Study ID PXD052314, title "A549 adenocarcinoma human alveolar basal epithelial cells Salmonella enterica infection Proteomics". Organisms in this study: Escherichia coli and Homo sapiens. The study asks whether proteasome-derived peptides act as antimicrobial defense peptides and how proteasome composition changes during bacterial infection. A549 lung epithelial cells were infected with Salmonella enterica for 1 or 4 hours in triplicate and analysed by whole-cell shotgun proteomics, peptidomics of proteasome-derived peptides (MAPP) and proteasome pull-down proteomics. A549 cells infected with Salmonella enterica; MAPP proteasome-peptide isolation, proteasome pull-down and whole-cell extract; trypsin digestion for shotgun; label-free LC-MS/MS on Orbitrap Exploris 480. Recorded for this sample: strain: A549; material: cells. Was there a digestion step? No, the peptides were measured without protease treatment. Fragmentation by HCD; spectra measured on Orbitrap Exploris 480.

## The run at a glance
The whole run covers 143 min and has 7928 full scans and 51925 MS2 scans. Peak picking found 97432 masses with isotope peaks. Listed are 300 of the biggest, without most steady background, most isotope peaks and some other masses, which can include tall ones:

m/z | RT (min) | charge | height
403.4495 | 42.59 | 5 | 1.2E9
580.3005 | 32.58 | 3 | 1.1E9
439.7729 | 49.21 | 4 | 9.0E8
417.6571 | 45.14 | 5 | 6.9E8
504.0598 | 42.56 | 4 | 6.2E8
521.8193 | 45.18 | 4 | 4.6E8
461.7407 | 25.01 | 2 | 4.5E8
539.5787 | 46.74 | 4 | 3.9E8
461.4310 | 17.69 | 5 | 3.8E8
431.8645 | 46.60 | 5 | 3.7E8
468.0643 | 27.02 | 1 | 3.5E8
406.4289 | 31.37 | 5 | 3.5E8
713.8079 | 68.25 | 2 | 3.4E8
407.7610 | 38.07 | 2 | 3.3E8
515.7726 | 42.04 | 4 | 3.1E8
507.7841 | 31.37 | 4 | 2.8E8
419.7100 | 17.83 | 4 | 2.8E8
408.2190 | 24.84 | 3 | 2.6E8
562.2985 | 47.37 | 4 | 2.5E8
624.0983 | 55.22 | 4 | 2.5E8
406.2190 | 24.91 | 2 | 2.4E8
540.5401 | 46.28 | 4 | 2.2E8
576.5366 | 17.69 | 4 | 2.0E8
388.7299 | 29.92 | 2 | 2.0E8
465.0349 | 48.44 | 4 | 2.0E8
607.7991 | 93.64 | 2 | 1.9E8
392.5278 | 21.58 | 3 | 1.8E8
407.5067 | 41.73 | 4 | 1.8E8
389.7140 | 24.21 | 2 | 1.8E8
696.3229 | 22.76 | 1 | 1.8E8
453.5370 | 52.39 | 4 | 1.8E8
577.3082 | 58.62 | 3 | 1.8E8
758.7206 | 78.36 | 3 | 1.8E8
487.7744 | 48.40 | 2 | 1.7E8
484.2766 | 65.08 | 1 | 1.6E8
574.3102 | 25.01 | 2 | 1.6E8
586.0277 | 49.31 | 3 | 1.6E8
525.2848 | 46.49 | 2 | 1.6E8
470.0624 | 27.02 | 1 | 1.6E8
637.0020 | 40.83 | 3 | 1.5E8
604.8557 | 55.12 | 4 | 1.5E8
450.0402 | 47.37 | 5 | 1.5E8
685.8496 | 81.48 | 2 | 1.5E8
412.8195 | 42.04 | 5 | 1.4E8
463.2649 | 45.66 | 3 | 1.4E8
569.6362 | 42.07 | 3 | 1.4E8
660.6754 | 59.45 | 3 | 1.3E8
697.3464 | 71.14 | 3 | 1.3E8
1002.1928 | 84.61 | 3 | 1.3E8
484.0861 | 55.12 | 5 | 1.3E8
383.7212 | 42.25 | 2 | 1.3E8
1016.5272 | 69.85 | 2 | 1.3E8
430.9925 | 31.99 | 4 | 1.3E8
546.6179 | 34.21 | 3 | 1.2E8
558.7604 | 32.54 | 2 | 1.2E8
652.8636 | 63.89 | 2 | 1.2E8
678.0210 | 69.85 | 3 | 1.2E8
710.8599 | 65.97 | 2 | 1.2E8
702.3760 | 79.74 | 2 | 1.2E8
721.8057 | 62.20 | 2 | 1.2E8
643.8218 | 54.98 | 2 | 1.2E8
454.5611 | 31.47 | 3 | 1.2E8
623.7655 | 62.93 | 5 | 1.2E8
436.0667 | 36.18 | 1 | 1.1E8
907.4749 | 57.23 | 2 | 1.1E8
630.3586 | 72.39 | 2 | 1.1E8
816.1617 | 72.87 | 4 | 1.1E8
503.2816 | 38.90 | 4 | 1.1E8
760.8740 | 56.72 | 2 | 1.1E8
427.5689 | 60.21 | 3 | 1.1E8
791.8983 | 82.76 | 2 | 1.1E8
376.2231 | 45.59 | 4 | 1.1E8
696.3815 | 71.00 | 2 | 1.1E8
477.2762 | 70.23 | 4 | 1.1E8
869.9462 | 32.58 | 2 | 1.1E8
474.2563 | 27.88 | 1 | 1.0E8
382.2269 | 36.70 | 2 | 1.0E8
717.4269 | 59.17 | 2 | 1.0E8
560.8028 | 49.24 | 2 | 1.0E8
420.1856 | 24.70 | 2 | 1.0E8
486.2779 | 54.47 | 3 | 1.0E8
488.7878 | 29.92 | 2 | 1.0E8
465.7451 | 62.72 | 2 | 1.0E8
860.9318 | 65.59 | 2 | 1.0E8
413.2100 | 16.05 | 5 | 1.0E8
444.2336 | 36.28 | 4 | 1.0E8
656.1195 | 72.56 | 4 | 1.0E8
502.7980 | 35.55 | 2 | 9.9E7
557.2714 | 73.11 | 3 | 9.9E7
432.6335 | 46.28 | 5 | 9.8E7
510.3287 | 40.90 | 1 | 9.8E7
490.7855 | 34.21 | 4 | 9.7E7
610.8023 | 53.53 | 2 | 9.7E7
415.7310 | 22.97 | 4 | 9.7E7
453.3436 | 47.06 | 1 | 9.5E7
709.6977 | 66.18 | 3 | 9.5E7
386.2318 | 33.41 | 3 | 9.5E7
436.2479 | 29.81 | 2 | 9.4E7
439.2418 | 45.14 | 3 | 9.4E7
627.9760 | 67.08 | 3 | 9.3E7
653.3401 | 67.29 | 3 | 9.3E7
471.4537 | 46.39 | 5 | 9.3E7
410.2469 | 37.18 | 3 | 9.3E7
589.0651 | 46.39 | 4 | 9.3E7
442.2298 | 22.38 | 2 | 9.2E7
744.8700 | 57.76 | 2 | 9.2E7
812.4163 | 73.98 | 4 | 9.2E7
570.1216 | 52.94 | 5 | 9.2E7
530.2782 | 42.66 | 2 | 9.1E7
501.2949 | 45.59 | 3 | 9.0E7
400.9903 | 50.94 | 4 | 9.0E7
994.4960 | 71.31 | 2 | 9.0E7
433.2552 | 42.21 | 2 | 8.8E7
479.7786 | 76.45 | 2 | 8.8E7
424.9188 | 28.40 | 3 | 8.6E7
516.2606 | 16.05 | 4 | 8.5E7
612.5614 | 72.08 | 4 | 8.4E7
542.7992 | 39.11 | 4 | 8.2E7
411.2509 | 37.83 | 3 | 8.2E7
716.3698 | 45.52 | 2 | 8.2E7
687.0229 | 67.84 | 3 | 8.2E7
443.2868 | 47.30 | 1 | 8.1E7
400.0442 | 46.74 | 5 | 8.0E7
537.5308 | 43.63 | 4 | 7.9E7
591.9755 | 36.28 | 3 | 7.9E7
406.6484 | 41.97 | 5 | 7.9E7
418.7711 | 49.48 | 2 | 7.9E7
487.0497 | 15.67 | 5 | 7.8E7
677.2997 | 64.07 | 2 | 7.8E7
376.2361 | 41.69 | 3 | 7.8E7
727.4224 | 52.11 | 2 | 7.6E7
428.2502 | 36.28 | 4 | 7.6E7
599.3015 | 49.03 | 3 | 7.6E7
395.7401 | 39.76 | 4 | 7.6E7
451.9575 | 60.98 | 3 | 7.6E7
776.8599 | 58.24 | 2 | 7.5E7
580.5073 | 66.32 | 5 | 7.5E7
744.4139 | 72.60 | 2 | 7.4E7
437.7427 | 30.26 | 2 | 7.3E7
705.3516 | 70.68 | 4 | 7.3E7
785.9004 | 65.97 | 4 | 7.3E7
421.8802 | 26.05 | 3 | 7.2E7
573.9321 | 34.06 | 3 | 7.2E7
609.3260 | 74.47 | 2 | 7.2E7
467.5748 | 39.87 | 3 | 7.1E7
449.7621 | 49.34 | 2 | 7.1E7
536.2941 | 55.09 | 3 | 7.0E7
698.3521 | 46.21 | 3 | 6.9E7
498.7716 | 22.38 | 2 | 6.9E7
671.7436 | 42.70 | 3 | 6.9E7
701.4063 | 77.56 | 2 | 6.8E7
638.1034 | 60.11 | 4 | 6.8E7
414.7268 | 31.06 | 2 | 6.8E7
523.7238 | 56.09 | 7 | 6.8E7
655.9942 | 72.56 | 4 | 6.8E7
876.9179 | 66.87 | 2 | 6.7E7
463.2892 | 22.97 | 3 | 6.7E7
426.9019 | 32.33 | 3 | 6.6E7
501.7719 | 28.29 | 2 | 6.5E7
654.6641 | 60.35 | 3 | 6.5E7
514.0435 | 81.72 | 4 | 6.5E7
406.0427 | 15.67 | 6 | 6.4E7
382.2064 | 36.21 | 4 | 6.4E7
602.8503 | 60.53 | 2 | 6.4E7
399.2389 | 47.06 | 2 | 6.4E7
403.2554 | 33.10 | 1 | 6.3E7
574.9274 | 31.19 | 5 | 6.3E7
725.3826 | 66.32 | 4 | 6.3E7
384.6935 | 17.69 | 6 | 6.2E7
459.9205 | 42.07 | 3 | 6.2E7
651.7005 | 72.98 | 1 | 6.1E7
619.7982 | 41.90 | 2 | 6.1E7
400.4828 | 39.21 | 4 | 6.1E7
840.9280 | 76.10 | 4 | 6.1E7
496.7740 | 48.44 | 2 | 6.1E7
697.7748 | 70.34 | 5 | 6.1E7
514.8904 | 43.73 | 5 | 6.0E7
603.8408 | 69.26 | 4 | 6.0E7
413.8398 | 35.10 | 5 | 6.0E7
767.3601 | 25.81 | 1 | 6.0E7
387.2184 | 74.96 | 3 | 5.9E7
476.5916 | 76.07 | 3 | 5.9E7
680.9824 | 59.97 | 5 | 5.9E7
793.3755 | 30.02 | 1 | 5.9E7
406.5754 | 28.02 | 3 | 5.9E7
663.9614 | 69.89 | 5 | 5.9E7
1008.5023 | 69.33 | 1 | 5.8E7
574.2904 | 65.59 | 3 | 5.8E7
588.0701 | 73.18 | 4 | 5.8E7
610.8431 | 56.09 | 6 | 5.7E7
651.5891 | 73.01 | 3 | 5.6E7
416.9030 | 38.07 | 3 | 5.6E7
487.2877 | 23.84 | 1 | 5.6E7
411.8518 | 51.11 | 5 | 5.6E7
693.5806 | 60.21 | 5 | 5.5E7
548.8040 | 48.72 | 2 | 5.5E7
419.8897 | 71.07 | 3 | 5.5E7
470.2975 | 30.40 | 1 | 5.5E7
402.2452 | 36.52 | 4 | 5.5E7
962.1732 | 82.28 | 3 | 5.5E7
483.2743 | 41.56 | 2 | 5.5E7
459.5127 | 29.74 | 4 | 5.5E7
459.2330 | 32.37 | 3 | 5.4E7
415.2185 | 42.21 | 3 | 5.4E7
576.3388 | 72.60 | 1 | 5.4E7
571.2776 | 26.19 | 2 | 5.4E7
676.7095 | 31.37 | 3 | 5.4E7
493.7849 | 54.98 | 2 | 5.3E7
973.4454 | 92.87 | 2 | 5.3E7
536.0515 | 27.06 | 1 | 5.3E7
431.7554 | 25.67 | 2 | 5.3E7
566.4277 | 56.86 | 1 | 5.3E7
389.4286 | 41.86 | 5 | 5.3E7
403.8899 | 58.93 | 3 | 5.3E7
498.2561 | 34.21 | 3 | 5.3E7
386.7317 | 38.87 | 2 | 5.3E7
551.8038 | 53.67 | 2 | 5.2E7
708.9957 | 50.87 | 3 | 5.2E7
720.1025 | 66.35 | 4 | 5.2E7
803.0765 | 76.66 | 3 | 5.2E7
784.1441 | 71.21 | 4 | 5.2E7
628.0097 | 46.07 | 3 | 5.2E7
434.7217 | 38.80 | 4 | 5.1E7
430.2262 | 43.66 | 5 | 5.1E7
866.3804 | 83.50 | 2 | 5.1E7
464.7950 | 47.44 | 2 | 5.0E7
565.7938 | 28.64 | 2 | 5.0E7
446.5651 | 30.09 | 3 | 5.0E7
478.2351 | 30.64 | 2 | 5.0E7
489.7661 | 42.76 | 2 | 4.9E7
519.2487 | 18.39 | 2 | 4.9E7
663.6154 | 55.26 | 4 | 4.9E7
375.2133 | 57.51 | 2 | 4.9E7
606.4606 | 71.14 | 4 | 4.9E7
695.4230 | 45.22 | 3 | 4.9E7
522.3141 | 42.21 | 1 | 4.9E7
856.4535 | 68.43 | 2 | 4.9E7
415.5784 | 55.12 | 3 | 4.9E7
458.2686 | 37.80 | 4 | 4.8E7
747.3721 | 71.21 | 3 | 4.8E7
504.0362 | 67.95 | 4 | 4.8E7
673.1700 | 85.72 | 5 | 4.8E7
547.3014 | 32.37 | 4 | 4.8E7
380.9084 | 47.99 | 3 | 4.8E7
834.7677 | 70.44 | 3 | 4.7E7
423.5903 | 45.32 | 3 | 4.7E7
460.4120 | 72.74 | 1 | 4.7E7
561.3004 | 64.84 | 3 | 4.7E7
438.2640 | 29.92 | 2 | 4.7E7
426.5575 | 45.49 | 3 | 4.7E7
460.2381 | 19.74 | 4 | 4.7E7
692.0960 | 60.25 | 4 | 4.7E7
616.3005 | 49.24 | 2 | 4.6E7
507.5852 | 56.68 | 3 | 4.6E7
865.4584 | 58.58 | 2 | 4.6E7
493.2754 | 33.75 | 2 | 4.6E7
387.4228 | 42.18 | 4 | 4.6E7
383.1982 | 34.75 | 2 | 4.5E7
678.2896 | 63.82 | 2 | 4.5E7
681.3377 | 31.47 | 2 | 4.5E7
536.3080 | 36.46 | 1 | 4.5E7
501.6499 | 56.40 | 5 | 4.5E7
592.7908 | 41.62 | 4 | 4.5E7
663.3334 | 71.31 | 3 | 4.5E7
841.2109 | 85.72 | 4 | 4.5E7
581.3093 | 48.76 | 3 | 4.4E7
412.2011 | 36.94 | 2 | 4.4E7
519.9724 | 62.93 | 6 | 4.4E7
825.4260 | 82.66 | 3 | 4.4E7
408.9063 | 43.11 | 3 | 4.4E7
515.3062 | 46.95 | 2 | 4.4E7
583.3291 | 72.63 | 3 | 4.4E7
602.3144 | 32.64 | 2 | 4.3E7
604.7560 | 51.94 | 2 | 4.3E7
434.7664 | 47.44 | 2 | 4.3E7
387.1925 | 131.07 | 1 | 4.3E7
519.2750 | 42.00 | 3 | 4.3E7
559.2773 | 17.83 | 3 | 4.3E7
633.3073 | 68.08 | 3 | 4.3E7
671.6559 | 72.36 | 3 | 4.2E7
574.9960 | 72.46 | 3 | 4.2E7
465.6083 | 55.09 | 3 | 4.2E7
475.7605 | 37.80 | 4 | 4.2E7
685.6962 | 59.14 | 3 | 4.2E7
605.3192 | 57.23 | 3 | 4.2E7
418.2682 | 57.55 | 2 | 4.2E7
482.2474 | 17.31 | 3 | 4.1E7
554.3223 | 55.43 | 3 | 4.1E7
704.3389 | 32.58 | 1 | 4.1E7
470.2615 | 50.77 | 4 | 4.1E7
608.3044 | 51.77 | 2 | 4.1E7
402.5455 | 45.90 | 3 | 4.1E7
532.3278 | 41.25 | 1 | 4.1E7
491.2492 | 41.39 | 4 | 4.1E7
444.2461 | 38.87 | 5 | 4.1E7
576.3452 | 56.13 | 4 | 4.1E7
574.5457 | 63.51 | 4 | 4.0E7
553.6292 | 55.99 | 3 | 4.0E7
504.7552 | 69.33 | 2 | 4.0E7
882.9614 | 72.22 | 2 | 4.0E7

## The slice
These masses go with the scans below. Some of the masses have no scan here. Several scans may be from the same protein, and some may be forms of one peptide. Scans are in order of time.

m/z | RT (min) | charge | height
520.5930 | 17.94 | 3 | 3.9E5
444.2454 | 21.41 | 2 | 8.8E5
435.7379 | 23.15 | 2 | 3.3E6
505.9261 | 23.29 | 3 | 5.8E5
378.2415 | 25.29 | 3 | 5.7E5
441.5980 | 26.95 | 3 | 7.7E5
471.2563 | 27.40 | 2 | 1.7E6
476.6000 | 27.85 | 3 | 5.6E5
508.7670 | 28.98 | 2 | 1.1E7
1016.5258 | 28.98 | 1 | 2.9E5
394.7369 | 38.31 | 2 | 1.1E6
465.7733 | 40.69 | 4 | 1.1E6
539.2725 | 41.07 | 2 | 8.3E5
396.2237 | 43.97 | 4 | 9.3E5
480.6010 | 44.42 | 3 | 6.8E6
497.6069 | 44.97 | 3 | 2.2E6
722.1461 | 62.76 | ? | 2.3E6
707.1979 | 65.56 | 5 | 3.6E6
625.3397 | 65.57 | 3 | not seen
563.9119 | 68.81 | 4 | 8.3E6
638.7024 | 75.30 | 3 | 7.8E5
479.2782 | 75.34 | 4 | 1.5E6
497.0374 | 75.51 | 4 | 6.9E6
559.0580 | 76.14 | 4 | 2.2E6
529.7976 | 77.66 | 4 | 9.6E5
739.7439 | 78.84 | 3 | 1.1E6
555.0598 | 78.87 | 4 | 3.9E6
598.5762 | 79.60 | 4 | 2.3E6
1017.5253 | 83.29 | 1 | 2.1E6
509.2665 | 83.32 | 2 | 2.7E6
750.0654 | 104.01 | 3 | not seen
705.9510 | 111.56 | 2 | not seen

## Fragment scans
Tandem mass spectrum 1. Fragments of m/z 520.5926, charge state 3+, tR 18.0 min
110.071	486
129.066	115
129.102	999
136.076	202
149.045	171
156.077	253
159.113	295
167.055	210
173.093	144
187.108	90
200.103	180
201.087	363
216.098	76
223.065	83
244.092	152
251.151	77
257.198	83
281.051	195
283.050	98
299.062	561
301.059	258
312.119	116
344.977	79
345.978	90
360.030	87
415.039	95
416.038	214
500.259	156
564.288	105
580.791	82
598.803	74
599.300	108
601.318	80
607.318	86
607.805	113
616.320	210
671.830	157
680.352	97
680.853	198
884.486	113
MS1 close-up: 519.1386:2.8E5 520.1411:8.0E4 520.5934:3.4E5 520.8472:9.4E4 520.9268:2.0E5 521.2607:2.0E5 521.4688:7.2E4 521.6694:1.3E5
Shortlist:
- AGDDKKGIVDQSQQA (0.99)
Source protein: 14-3-3 protein zeta/delta (YWHAZ, P63104)
Marked peaks: 129.07 is b2, 244.09 is b3, 884.49 is b9, 500.26 is b10 2+, 564.29 is b11 2+, 607.81 is b12 2+, 671.83 is b13 2+, 200.10 is y2-H2O, 201.09 is y2-NH3, 598.80 is b12-H2O 2+, 216.10 is a3, 599.30 is b12-H2O 2+ iso1

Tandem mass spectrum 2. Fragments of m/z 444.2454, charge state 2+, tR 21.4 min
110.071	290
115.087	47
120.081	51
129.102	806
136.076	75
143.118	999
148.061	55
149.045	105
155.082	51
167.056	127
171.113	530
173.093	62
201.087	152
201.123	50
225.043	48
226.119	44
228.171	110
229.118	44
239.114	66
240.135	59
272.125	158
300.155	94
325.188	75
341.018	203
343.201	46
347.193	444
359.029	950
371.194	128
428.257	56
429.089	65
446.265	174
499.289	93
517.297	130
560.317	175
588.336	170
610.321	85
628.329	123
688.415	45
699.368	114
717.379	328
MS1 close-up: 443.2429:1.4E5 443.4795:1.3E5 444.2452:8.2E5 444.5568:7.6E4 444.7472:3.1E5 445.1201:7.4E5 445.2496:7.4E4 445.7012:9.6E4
Shortlist:
- AVEAAVKEA (0.99)
Source protein: Nicotinamide N-methyltransferase (NNMT, P40261)
Marked peaks: 347.19 is y3, 446.27 is y4, 517.30 is y5, 588.34 is y6, 717.38 is y7, 171.11 is b2, 300.16 is b3, 371.19 is b4, 201.09 is y2-H2O, 499.29 is y5-H2O, 699.37 is y7-H2O, 143.12 is a2, 201.12 is VE-CO internal, 228.17 is VK internal, 229.12 is VE internal, 272.13 is EAA internal

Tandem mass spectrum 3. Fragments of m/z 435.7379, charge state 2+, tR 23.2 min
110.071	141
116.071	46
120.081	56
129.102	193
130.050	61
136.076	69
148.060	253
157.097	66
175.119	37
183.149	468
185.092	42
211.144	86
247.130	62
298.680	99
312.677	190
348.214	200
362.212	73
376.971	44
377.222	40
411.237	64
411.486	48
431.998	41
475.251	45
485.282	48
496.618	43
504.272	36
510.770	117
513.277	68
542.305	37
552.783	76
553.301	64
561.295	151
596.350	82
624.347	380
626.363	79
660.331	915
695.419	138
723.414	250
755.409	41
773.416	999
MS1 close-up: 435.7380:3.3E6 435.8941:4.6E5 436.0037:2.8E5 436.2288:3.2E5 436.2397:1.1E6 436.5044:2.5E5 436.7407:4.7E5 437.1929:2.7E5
Shortlist:
- PLGREAVE (0.99)
Source protein: Nicotinamide N-methyltransferase (NNMT, P40261)
Marked peaks: 148.06 is y1, 247.13 is y2, 660.33 is y6, 773.42 is y7, 211.14 is b2, 624.35 is b6, 312.68 is b6 2+, 723.41 is b7, 362.21 is b7 2+, 130.05 is y1-H2O, 755.41 is y7-H2O, 183.15 is a2, 596.35 is a6, 695.42 is a7

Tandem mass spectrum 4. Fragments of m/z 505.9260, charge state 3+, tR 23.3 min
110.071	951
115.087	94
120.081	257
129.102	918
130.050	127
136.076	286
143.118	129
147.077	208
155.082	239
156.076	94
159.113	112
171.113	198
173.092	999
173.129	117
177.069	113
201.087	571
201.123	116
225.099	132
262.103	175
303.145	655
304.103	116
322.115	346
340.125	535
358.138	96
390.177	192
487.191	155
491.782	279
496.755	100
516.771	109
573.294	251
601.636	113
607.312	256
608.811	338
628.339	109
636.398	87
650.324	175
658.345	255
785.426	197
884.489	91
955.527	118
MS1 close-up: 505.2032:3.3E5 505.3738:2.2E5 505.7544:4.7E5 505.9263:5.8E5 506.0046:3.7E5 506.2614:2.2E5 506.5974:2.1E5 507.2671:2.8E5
Shortlist:
- AEVAAGDDKKGIVDQ (0.90)
Source protein: 14-3-3 protein zeta/delta (YWHAZ, P63104)
Marked peaks: 147.08 is y1, 262.10 is y2, 573.29 is y11 2+, 608.81 is y12 2+, 658.35 is y13 2+, 201.09 is b2, 130.05 is y1-NH3, 884.49 is y8-H2O, 173.09 is a2

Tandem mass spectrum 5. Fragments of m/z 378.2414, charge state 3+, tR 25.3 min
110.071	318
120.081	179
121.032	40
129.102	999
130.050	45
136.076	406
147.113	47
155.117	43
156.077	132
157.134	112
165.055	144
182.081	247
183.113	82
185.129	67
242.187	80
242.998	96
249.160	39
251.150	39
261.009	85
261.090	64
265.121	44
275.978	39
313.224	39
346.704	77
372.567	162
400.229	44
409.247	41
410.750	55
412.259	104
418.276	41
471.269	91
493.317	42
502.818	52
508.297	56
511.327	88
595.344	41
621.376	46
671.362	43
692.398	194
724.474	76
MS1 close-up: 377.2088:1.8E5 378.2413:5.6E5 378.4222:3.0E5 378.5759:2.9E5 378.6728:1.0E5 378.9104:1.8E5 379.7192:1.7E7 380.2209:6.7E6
Shortlist:
- KALKPSVKVY (0.99)
Source protein: Serine racemase (SRR, Q9GZT4)
Marked peaks: 182.08 is y1, 409.25 is y3, 595.34 is y5, 692.40 is y6, 346.70 is y6 2+, 410.75 is y7 2+, 502.82 is y9 2+, 313.22 is b3, 724.47 is b7, 183.11 is b2-NH3, 418.28 is b8-NH3 2+, 372.57 is prec-NH3 3+, 412.26 is KPSV internal, 511.33 is PSVKV internal, 136.08 is immonium Y

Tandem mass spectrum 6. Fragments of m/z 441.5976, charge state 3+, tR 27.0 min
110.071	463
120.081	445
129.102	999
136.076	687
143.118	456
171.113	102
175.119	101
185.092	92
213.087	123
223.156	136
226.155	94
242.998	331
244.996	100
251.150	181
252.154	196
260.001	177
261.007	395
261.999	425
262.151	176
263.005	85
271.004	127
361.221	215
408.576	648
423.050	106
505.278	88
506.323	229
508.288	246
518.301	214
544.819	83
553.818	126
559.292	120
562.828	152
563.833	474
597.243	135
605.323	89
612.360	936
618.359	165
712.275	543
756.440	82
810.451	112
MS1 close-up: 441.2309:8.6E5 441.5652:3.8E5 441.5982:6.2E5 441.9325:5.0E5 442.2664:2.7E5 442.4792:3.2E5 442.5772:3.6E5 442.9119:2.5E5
Shortlist:
- VPDALERKPKAV (0.90)
Source protein: Serine racemase (SRR, Q9GZT4)
Marked peaks: 506.32 is y9 2+, 563.83 is y10 2+, 612.36 is y11 2+, 408.58 is y11 3+, 171.11 is y2-H2O

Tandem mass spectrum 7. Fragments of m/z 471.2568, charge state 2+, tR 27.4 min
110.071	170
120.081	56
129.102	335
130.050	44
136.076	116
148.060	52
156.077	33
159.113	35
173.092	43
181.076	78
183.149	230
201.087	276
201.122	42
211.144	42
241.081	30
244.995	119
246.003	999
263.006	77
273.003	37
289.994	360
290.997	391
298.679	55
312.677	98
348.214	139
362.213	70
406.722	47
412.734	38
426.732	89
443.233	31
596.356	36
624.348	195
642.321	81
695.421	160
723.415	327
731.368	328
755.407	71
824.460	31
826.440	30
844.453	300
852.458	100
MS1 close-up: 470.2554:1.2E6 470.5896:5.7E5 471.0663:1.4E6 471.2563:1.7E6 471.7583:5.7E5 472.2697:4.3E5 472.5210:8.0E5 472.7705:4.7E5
Against scan 3, this peptide measures about 71.04 Da heavier. The peaks in common include that scan's b2, b6, b6 2+, b7 and b7 2+. Shifted by that mass: that scan's y6 to 731.37 (y7 here), y7 to 844.45 (y8 here).
Shortlist:
- PLGREAVEA (0.99)
Source protein: Nicotinamide N-methyltransferase (NNMT, P40261)
Marked peaks: 731.37 is y7, 844.45 is y8, 211.14 is b2, 624.35 is b6, 312.68 is b6 2+, 723.42 is b7, 362.21 is b7 2+, 852.46 is b8, 426.73 is b8 2+, 201.09 is y2-H2O, 826.44 is y8-H2O, 183.15 is a2, 596.36 is a6, 695.42 is a7, 824.46 is a8

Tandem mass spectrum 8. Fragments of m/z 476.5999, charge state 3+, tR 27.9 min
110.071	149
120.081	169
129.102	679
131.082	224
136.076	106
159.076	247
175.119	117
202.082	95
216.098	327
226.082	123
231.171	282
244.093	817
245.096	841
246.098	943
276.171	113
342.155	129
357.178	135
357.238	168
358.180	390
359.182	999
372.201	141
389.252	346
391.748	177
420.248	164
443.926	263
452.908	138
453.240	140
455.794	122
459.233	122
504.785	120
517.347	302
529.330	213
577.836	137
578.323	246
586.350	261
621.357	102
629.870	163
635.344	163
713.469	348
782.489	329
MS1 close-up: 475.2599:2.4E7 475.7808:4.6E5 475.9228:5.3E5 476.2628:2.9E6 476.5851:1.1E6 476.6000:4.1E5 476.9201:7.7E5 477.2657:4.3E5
Shortlist:
- SGANTLAGGLGPKALT (0.25)
Marked peaks: 529.33 is y5, 586.35 is y6, 216.10 is b3

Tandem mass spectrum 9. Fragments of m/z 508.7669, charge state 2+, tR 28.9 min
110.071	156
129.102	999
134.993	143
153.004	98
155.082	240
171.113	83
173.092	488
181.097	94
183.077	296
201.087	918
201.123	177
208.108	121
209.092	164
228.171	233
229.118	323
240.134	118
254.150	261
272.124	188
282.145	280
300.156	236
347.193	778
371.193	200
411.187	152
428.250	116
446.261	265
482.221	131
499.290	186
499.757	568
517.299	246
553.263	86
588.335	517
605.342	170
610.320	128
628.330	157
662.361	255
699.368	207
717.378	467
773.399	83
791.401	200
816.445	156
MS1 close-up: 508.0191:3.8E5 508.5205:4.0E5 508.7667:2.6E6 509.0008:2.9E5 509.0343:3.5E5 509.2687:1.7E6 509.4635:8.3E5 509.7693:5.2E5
Against scan 2, the neutral mass is about 129.04 Da heavier. The peaks in common include scan 2's y3, y4, y5, y6 and y7. Shifted by that mass: that scan's b2 to 300.16 (b3 here).
Shortlist:
- EAVEAAVKEA (0.99)
Source protein: Nicotinamide N-methyltransferase (NNMT, P40261)
Marked peaks: 347.19 is y3, 446.26 is y4, 517.30 is y5, 588.34 is y6, 717.38 is y7, 816.45 is y8, 201.09 is b2, 300.16 is b3, 428.25 is y4-H2O, 499.29 is y5-H2O, 699.37 is y7-H2O, 183.08 is b2-H2O, 282.15 is b3-H2O, 411.19 is b4-H2O, 482.22 is b5-H2O, 553.26 is b6-H2O, 173.09 is a2, 499.76 is prec-H2O 2+, 171.11 is AV internal, 201.12 is VE-CO internal, 228.17 is VK internal, 229.12 is VE internal, 272.12 is EAA internal, 371.19 is AVEA internal

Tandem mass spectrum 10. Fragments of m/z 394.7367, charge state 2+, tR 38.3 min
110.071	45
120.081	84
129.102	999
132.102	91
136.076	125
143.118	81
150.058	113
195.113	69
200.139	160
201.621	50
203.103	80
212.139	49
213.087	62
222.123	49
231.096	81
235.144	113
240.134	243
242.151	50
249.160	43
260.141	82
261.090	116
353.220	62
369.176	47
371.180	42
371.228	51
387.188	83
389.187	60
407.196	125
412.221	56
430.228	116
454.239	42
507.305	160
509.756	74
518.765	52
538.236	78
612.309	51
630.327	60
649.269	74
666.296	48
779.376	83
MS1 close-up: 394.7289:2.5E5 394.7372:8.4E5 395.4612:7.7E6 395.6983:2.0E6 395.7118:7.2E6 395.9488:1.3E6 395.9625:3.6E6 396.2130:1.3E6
Shortlist: unknown
Seems to contain ions of: AKTEIEKLQMKEM/4 at m/z 395.46, with 150.06 is y1, 200.14 is b2, 407.20 is y3, 430.23 is b4, 538.24 is y4, 666.30 is y5, 779.38 is y6

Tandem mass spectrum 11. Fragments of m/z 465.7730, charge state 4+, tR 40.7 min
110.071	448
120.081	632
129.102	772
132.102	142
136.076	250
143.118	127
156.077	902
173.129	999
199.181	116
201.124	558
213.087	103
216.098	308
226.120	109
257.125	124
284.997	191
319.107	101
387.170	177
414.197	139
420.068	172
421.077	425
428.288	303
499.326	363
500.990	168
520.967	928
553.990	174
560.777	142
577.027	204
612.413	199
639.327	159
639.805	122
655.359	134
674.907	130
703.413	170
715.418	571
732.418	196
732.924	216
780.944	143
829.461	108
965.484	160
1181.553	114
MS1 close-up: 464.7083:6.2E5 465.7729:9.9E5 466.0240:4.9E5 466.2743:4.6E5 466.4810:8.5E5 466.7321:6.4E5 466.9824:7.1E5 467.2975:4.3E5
Shortlist:
- SLVPDALERKPKAVVTH (0.90)
Source protein: Serine racemase (SRR, Q9GZT4)
Marked peaks: 156.08 is y1, 257.13 is y2, 674.91 is y12 2+, 732.42 is y13 2+, 780.94 is y14 2+, 520.97 is y14 3+, 553.99 is y15 3+, 201.12 is b2, 703.41 is b13 2+, 173.13 is a2, 213.09 is PD internal, 110.07 is immonium H, 732.92 is y13 2+ iso1
Probable second peptide in the scan: TNCLAPLAK/2 at m/z 465.76, with 216.10 is b2, 319.11 is b3, 428.29 is y4, 499.33 is y5, 715.42 is y7, 829.46 is y8

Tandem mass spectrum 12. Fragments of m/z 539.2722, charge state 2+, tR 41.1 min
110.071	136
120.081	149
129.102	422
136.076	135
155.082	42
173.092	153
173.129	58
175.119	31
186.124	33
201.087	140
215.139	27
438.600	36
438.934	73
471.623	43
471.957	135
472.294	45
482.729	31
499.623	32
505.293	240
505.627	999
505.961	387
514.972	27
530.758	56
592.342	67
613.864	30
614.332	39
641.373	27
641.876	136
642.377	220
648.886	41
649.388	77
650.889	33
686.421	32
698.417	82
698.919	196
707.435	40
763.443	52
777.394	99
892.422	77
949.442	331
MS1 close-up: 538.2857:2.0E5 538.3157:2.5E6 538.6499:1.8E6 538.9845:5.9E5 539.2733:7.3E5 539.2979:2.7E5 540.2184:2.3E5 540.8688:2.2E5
Shortlist:
- KGDYYRYL (0.99)
Source protein: 14-3-3 protein zeta/delta (YWHAZ, P63104) (or a close relative)
Marked peaks: 614.33 is y4, 777.39 is y5, 892.42 is y6, 949.44 is y7, 186.12 is b2, 530.76 is prec-NH3 2+, 136.08 is immonium Y

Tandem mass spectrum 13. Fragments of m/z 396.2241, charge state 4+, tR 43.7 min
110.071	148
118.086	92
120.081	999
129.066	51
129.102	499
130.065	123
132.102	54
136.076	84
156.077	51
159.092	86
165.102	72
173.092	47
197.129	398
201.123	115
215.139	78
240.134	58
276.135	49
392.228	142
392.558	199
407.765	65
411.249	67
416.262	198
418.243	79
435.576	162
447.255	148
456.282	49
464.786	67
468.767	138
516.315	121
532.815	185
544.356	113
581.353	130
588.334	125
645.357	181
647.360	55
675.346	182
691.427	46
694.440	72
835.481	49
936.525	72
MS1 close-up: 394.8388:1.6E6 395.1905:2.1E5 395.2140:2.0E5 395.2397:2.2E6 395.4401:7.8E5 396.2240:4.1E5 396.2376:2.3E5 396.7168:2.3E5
Shortlist:
- ELFQKTGSFKIRGA (0.99)
Source protein: Serine racemase (SRR, Q9GZT4)
Marked peaks: 416.26 is y4, 544.36 is y5, 691.43 is y6, 835.48 is y8, 418.24 is y8 2+, 936.53 is y9, 468.77 is y9 2+, 532.82 is y10 2+, 447.26 is y12 3+, 129.07 is y2-H2O, 588.33 is y11-NH3 2+, 215.14 is a2, 120.08 is immonium F

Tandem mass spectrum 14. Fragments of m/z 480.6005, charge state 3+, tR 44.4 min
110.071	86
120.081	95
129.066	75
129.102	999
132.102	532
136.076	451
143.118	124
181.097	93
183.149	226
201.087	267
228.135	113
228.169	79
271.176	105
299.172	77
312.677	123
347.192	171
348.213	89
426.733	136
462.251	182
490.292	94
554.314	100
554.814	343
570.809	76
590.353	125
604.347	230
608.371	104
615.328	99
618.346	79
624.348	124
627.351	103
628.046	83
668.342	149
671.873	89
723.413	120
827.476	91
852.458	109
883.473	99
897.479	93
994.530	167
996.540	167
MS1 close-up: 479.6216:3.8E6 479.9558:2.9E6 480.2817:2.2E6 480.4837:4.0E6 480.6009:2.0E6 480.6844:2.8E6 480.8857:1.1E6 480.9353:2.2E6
Compared with scan 9, the neutral mass is about 423.26 Da heavier. The peaks in common include scan 9's y3. Shifted by that mass: that scan's b2 to 624.35 (b6 here), b3 to 723.41 (b7 here).
Shortlist:
- PLGREAVEAAVKEA (0.99)
Source protein: Nicotinamide N-methyltransferase (NNMT, P40261)
Marked peaks: 347.19 is y3, 615.33 is y12 2+, 671.87 is y13 2+, 624.35 is b6, 312.68 is b6 2+, 723.41 is b7, 852.46 is b8, 426.73 is b8 2+, 462.25 is b9 2+, 994.53 is b10, 201.09 is y2-H2O, 183.15 is a2

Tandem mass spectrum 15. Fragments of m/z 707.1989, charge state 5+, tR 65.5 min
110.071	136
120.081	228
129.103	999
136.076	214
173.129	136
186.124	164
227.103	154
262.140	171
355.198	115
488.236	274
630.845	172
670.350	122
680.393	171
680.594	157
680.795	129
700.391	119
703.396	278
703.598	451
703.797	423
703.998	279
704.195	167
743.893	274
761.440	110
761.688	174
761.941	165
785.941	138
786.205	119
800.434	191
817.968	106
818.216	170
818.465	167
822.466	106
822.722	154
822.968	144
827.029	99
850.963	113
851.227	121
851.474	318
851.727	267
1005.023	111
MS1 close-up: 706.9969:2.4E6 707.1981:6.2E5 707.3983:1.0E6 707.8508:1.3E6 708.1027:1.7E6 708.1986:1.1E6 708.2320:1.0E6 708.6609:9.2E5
Shortlist: no reliable match

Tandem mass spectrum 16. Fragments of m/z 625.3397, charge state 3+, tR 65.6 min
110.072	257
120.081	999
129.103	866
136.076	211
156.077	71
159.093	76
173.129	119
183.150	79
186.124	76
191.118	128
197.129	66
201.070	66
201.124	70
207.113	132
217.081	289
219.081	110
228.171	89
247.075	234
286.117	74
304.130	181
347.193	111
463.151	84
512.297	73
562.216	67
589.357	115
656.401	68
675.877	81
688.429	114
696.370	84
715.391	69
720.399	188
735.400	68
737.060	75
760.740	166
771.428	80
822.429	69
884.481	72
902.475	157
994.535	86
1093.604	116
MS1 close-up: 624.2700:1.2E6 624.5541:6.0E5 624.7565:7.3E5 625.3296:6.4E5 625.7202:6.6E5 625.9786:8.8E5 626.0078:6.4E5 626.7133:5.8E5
Shortlist:
- PLGREAVEAAVKEAGYTI (0.60)
Source protein: Nicotinamide N-methyltransferase (NNMT, P40261), if the peptide is right
Marked peaks: 994.54 is b10, 1093.60 is b11, 675.88 is b13 2+, 183.15 is a2, 136.08 is immonium Y

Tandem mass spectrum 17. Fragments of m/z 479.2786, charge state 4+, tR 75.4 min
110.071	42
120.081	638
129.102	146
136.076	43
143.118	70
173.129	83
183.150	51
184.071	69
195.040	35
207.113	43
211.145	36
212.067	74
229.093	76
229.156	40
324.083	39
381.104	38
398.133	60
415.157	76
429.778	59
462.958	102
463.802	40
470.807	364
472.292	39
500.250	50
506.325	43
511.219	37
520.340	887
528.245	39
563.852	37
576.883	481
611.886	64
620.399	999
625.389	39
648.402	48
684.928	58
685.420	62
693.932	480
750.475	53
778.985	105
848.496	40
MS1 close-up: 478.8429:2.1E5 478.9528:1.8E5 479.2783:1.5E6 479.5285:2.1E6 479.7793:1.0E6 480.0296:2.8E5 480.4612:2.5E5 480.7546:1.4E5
Shortlist:
- NNEGLFSLVARKLSRPL (0.99)
Source protein: Nicotinamide N-methyltransferase (NNMT, P40261)
Marked peaks: 229.16 is y2, 472.29 is y4, 470.81 is y8 2+, 520.34 is y9 2+, 576.88 is y10 2+, 620.40 is y11 2+, 693.93 is y12 2+, 462.96 is y12 3+, 750.48 is y13 2+, 778.99 is y14 2+, 229.09 is b2, 415.16 is b4, 528.25 is b5, 211.15 is y2-H2O, 611.89 is y11-NH3 2+, 684.93 is y12-H2O 2+, 685.42 is y12-NH3 2+, 212.07 is b2-NH3, 398.13 is b4-NH3, 511.22 is b5-NH3, 500.25 is a5, 120.08 is immonium F

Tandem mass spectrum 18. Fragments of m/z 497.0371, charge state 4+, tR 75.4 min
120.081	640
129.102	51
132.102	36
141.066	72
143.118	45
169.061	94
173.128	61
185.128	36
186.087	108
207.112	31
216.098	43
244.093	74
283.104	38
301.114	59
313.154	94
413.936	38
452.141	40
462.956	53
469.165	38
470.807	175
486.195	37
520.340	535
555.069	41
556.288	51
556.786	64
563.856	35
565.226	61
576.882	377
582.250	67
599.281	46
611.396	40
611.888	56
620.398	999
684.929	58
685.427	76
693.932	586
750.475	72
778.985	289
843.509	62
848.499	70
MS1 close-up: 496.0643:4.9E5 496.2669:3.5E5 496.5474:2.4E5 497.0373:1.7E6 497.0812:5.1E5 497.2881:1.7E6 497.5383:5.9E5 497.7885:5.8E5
Relative to scan 17, this peptide measures about 71.03 Da heavier. Shared peaks include that scan's y8 2+, y9 2+, y10 2+, y11 2+, y12 2+, y12 3+, y13 2+ and y14 2+. Shifted by that mass: that scan's b4 to 486.20 (b5 here), b5 to 599.28 (b6 here).
Shortlist:
- ANNEGLFSLVARKLSRPL (0.99)
Source protein: Nicotinamide N-methyltransferase (NNMT, P40261)
Marked peaks: 132.10 is y1, 470.81 is y8 2+, 520.34 is y9 2+, 576.88 is y10 2+, 620.40 is y11 2+, 413.94 is y11 3+, 693.93 is y12 2+, 462.96 is y12 3+, 750.48 is y13 2+, 778.99 is y14 2+, 843.51 is y15 2+, 186.09 is b2, 486.20 is b5, 599.28 is b6, 611.40 is y11-H2O 2+, 611.89 is y11-NH3 2+, 684.93 is y12-H2O 2+, 169.06 is b2-NH3, 283.10 is b3-NH3, 469.17 is b5-NH3, 582.25 is b6-NH3, 216.10 is NE-CO internal, 244.09 is NE internal, 301.11 is NEG internal, 120.08 is immonium F, 685.43 is y12-H2O 2+ iso1

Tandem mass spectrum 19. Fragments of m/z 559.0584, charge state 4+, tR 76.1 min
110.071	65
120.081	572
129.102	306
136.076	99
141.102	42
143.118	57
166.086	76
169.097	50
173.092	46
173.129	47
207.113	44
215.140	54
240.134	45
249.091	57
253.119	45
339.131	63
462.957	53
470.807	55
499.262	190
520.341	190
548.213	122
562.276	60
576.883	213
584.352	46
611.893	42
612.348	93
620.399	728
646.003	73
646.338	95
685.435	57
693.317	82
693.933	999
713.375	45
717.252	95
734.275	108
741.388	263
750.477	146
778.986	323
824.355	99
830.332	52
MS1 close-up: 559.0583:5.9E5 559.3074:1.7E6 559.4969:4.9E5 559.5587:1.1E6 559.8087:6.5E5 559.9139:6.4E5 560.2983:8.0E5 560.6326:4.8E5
Against scan 18, the neutral mass is about 248.09 Da heavier. Shared peaks include scan 18's y8 2+, y9 2+, y10 2+, y11 2+, y12 2+, y12 3+, y13 2+ and y14 2+. Moved by the same mass: that scan's b5 to 734.28 (b7 here).
Shortlist:
- TM[Oxidation]ANNEGLFSLVARKLSRPL (0.90)
Source protein: Nicotinamide N-methyltransferase (NNMT, P40261)
Marked peaks: 470.81 is y8 2+, 520.34 is y9 2+, 576.88 is y10 2+, 620.40 is y11 2+, 693.93 is y12 2+, 462.96 is y12 3+, 750.48 is y13 2+, 778.99 is y14 2+, 249.09 is b2, 548.21 is b5, 734.28 is b7, 717.25 is b7-NH3, 830.33 is b8-NH3, 120.08 is immonium F

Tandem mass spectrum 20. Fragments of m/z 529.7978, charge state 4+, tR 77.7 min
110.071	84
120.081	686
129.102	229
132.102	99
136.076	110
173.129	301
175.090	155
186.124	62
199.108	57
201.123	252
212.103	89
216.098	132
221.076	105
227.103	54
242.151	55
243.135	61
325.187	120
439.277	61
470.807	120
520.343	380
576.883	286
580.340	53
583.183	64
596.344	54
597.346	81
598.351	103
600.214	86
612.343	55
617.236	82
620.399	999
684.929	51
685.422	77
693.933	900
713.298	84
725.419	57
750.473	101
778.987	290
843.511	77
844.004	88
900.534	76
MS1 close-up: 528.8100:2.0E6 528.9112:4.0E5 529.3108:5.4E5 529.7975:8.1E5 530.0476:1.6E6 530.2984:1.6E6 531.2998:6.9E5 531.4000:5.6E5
Compared with scan 18, the neutral mass is about 131.04 Da heavier. Recurring here: scan 18's y8 2+, y9 2+, y10 2+, y11 2+, y12 2+, y13 2+, y14 2+ and y15 2+. Shifted by that mass: that scan's b5 to 617.24 (b6 here).
Shortlist:
- MANNEGLFSLVARKLSRPL (0.99)
Source protein: Nicotinamide N-methyltransferase (NNMT, P40261)
Marked peaks: 132.10 is y1, 470.81 is y8 2+, 520.34 is y9 2+, 576.88 is y10 2+, 620.40 is y11 2+, 693.93 is y12 2+, 750.47 is y13 2+, 778.99 is y14 2+, 843.51 is y15 2+, 900.53 is y16 2+, 617.24 is b6, 684.93 is y12-H2O 2+, 685.42 is y12-NH3 2+, 600.21 is b6-NH3, 713.30 is b7-NH3, 175.09 is a2, 173.13 is SL-CO internal, 201.12 is SL internal, 120.08 is immonium F

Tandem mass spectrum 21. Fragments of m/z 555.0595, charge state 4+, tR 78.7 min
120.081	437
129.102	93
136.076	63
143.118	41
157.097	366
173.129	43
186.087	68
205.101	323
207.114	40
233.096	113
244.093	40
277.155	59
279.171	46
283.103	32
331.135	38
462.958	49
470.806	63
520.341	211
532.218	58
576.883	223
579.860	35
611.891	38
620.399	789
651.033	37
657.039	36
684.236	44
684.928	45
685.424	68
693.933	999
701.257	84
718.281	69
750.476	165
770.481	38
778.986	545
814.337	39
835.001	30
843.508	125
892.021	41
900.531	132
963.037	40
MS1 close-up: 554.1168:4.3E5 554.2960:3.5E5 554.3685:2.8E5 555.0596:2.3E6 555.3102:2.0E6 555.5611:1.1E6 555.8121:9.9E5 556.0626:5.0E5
Compared with scan 19, this peptide measures about 16.00 Da lighter. The peaks in common include that scan's y8 2+, y9 2+, y10 2+, y11 2+, y12 2+, y12 3+, y13 2+ and y14 2+. Shifted by that mass: that scan's b2 to 233.10, b5 to 532.22, b7 to 718.28.
Shortlist:
- TMANNEGLFSLVARKLSRPL (0.99)
Source protein: Nicotinamide N-methyltransferase (NNMT, P40261)
Marked peaks: 470.81 is y8 2+, 520.34 is y9 2+, 576.88 is y10 2+, 620.40 is y11 2+, 693.93 is y12 2+, 462.96 is y12 3+, 750.48 is y13 2+, 778.99 is y14 2+, 843.51 is y15 2+, 900.53 is y16 2+, 233.10 is b2, 532.22 is b5, 718.28 is b7, 611.89 is y11-NH3 2+, 684.93 is y12-H2O 2+, 685.42 is y12-NH3 2+, 835.00 is y15-NH3 2+, 892.02 is y16-NH3 2+, 701.26 is b7-NH3, 814.34 is b8-NH3, 205.10 is a2, 186.09 is AN internal, 244.09 is NE internal, 120.08 is immonium F

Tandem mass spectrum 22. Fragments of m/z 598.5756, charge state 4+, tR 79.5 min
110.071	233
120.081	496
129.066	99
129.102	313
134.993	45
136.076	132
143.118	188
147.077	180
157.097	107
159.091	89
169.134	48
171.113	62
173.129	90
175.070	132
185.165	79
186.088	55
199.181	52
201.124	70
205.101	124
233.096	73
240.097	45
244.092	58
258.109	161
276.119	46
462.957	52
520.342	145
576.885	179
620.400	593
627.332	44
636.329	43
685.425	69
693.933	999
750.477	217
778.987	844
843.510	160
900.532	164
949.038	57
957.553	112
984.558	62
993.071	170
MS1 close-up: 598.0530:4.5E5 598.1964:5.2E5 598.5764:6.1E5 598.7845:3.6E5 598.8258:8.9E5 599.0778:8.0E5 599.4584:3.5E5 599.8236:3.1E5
Against scan 21, the neutral mass is about 174.06 Da heavier. The peaks in common include scan 21's y10 2+, y11 2+, y12 2+, y12 3+, y13 2+, y14 2+, y15 2+ and y16 2+.
Shortlist:
- SSTMANNEGLFSLVARKLSRPL (0.99)
Source protein: Nicotinamide N-methyltransferase (NNMT, P40261)
Marked peaks: 520.34 is y9 2+, 576.89 is y10 2+, 620.40 is y11 2+, 693.93 is y12 2+, 462.96 is y12 3+, 750.48 is y13 2+, 778.99 is y14 2+, 843.51 is y15 2+, 900.53 is y16 2+, 957.55 is y17 2+, 993.07 is y18 2+, 175.07 is b2, 276.12 is b3, 685.43 is y12-NH3 2+, 949.04 is y17-NH3 2+, 984.56 is y18-NH3 2+, 258.11 is b3-H2O, 147.08 is a2, 143.12 is GL-CO internal, 171.11 is GL internal, 173.13 is SL-CO internal, 186.09 is AN internal, 201.12 is SL internal, 205.10 is TM-CO internal, 233.10 is TM internal, 244.09 is NE internal, 120.08 is immonium F

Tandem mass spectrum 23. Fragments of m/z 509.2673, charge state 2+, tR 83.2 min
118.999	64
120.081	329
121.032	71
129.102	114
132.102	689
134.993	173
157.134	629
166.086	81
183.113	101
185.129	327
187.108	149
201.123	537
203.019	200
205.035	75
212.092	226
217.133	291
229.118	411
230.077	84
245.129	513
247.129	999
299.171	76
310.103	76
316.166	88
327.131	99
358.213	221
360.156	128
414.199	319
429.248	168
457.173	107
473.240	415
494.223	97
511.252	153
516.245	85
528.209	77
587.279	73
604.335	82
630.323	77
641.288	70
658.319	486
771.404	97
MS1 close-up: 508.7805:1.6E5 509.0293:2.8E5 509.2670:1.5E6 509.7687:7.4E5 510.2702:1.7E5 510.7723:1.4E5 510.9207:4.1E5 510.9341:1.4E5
Shortlist:
- AINDPFIDL (0.90)
Marked peaks: 132.10 is y1, 247.13 is y2, 604.34 is y5, 185.13 is b2, 299.17 is b3, 414.20 is b4, 511.25 is b5, 658.32 is b6, 771.40 is b7, 229.12 is y2-H2O, 494.22 is b5-NH3, 641.29 is b6-NH3, 157.13 is a2, 630.32 is a6, 217.13 is PF-CO internal, 230.08 is ND internal, 245.13 is PF internal, 327.13 is NDP internal, 358.21 is PFI internal, 360.16 is DPF internal, 473.24 is DPFI internal, 120.08 is immonium F

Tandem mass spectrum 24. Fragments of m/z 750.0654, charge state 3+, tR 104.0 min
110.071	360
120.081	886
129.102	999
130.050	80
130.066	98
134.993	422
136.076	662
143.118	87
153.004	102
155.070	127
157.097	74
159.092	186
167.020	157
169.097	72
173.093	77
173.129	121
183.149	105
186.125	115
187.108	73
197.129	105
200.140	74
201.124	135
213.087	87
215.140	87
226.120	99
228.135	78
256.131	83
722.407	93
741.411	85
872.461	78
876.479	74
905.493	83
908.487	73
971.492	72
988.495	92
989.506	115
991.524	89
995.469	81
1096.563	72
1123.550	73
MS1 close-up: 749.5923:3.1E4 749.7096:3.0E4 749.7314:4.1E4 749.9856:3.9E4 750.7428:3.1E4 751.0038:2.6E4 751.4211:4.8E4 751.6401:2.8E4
Shortlist: no peptide assigned

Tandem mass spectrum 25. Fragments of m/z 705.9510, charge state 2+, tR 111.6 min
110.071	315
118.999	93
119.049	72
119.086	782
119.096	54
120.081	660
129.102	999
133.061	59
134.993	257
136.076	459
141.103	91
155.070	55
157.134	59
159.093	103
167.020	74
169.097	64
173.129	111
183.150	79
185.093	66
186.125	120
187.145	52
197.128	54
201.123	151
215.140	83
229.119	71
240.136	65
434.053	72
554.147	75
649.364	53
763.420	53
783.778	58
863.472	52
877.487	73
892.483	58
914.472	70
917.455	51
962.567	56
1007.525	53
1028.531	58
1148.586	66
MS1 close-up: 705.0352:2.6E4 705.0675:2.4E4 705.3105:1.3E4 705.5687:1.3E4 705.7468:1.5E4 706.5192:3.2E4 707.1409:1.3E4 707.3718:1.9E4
Shortlist: no confident match

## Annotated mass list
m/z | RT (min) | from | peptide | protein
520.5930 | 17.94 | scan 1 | AGDDKKGIVDQSQQA | YWHAZ
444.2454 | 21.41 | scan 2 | AVEAAVKEA | NNMT
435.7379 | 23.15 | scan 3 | PLGREAVE | NNMT
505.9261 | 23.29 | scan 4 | AEVAAGDDKKGIVDQ | YWHAZ
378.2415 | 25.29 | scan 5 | KALKPSVKVY | SRR
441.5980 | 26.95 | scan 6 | VPDALERKPKAV | SRR
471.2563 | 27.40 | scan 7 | PLGREAVEA | NNMT
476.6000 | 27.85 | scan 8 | SGANTLAGGLGPKALT (only a guess) | -
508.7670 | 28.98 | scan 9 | EAVEAAVKEA | NNMT
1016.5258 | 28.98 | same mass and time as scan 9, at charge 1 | EAVEAAVKEA | NNMT
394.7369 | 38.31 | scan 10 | unlabelled | -
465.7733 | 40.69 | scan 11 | SLVPDALERKPKAVVTH | SRR
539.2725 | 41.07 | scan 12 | KGDYYRYL | YWHAZ (or a close relative)
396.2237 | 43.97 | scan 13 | ELFQKTGSFKIRGA | SRR
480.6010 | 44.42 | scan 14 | PLGREAVEAAVKEA | NNMT
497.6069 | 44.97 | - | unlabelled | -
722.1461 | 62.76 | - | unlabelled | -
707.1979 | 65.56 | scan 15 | unlabelled | -
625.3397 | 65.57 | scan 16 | PLGREAVEAAVKEAGYTI (uncertain) | NNMT, if the peptide is right
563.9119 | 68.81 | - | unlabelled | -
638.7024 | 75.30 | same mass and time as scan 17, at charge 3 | NNEGLFSLVARKLSRPL | NNMT
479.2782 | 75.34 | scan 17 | NNEGLFSLVARKLSRPL | NNMT
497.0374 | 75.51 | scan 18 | ANNEGLFSLVARKLSRPL | NNMT
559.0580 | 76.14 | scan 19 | TM[Oxidation]ANNEGLFSLVARKLSRPL | NNMT
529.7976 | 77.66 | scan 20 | MANNEGLFSLVARKLSRPL | NNMT
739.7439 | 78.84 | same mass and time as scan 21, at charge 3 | TMANNEGLFSLVARKLSRPL | NNMT
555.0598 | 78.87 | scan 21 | TMANNEGLFSLVARKLSRPL | NNMT
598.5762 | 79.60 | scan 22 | SSTMANNEGLFSLVARKLSRPL | NNMT
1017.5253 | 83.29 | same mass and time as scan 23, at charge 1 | AINDPFIDL | -
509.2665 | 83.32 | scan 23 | AINDPFIDL | -
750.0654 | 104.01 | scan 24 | unlabelled | -
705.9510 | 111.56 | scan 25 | unlabelled | -

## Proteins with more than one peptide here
- Scans 1, 4 and 12: 3 peptides of 14-3-3 protein zeta/delta (YWHAZ, P63104). These scans cover residues 122-148 of its 245 residues. 1 of the peptides could also come from a close relative.
- Scans 2, 3, 7, 9, 14, 17, 18, 19, 20, 21 and 22: 10 peptides of Nicotinamide N-methyltransferase (NNMT, P40261). These scans cover residues 215-228 and 243-264 of its 264 residues. Scan 16 may belong here too.
- Scans 5, 6, 11 and 13: 4 peptides of Serine racemase (SRR, Q9GZT4). These scans cover residues 47-60, 66-82 and 198-207 of its 340 residues.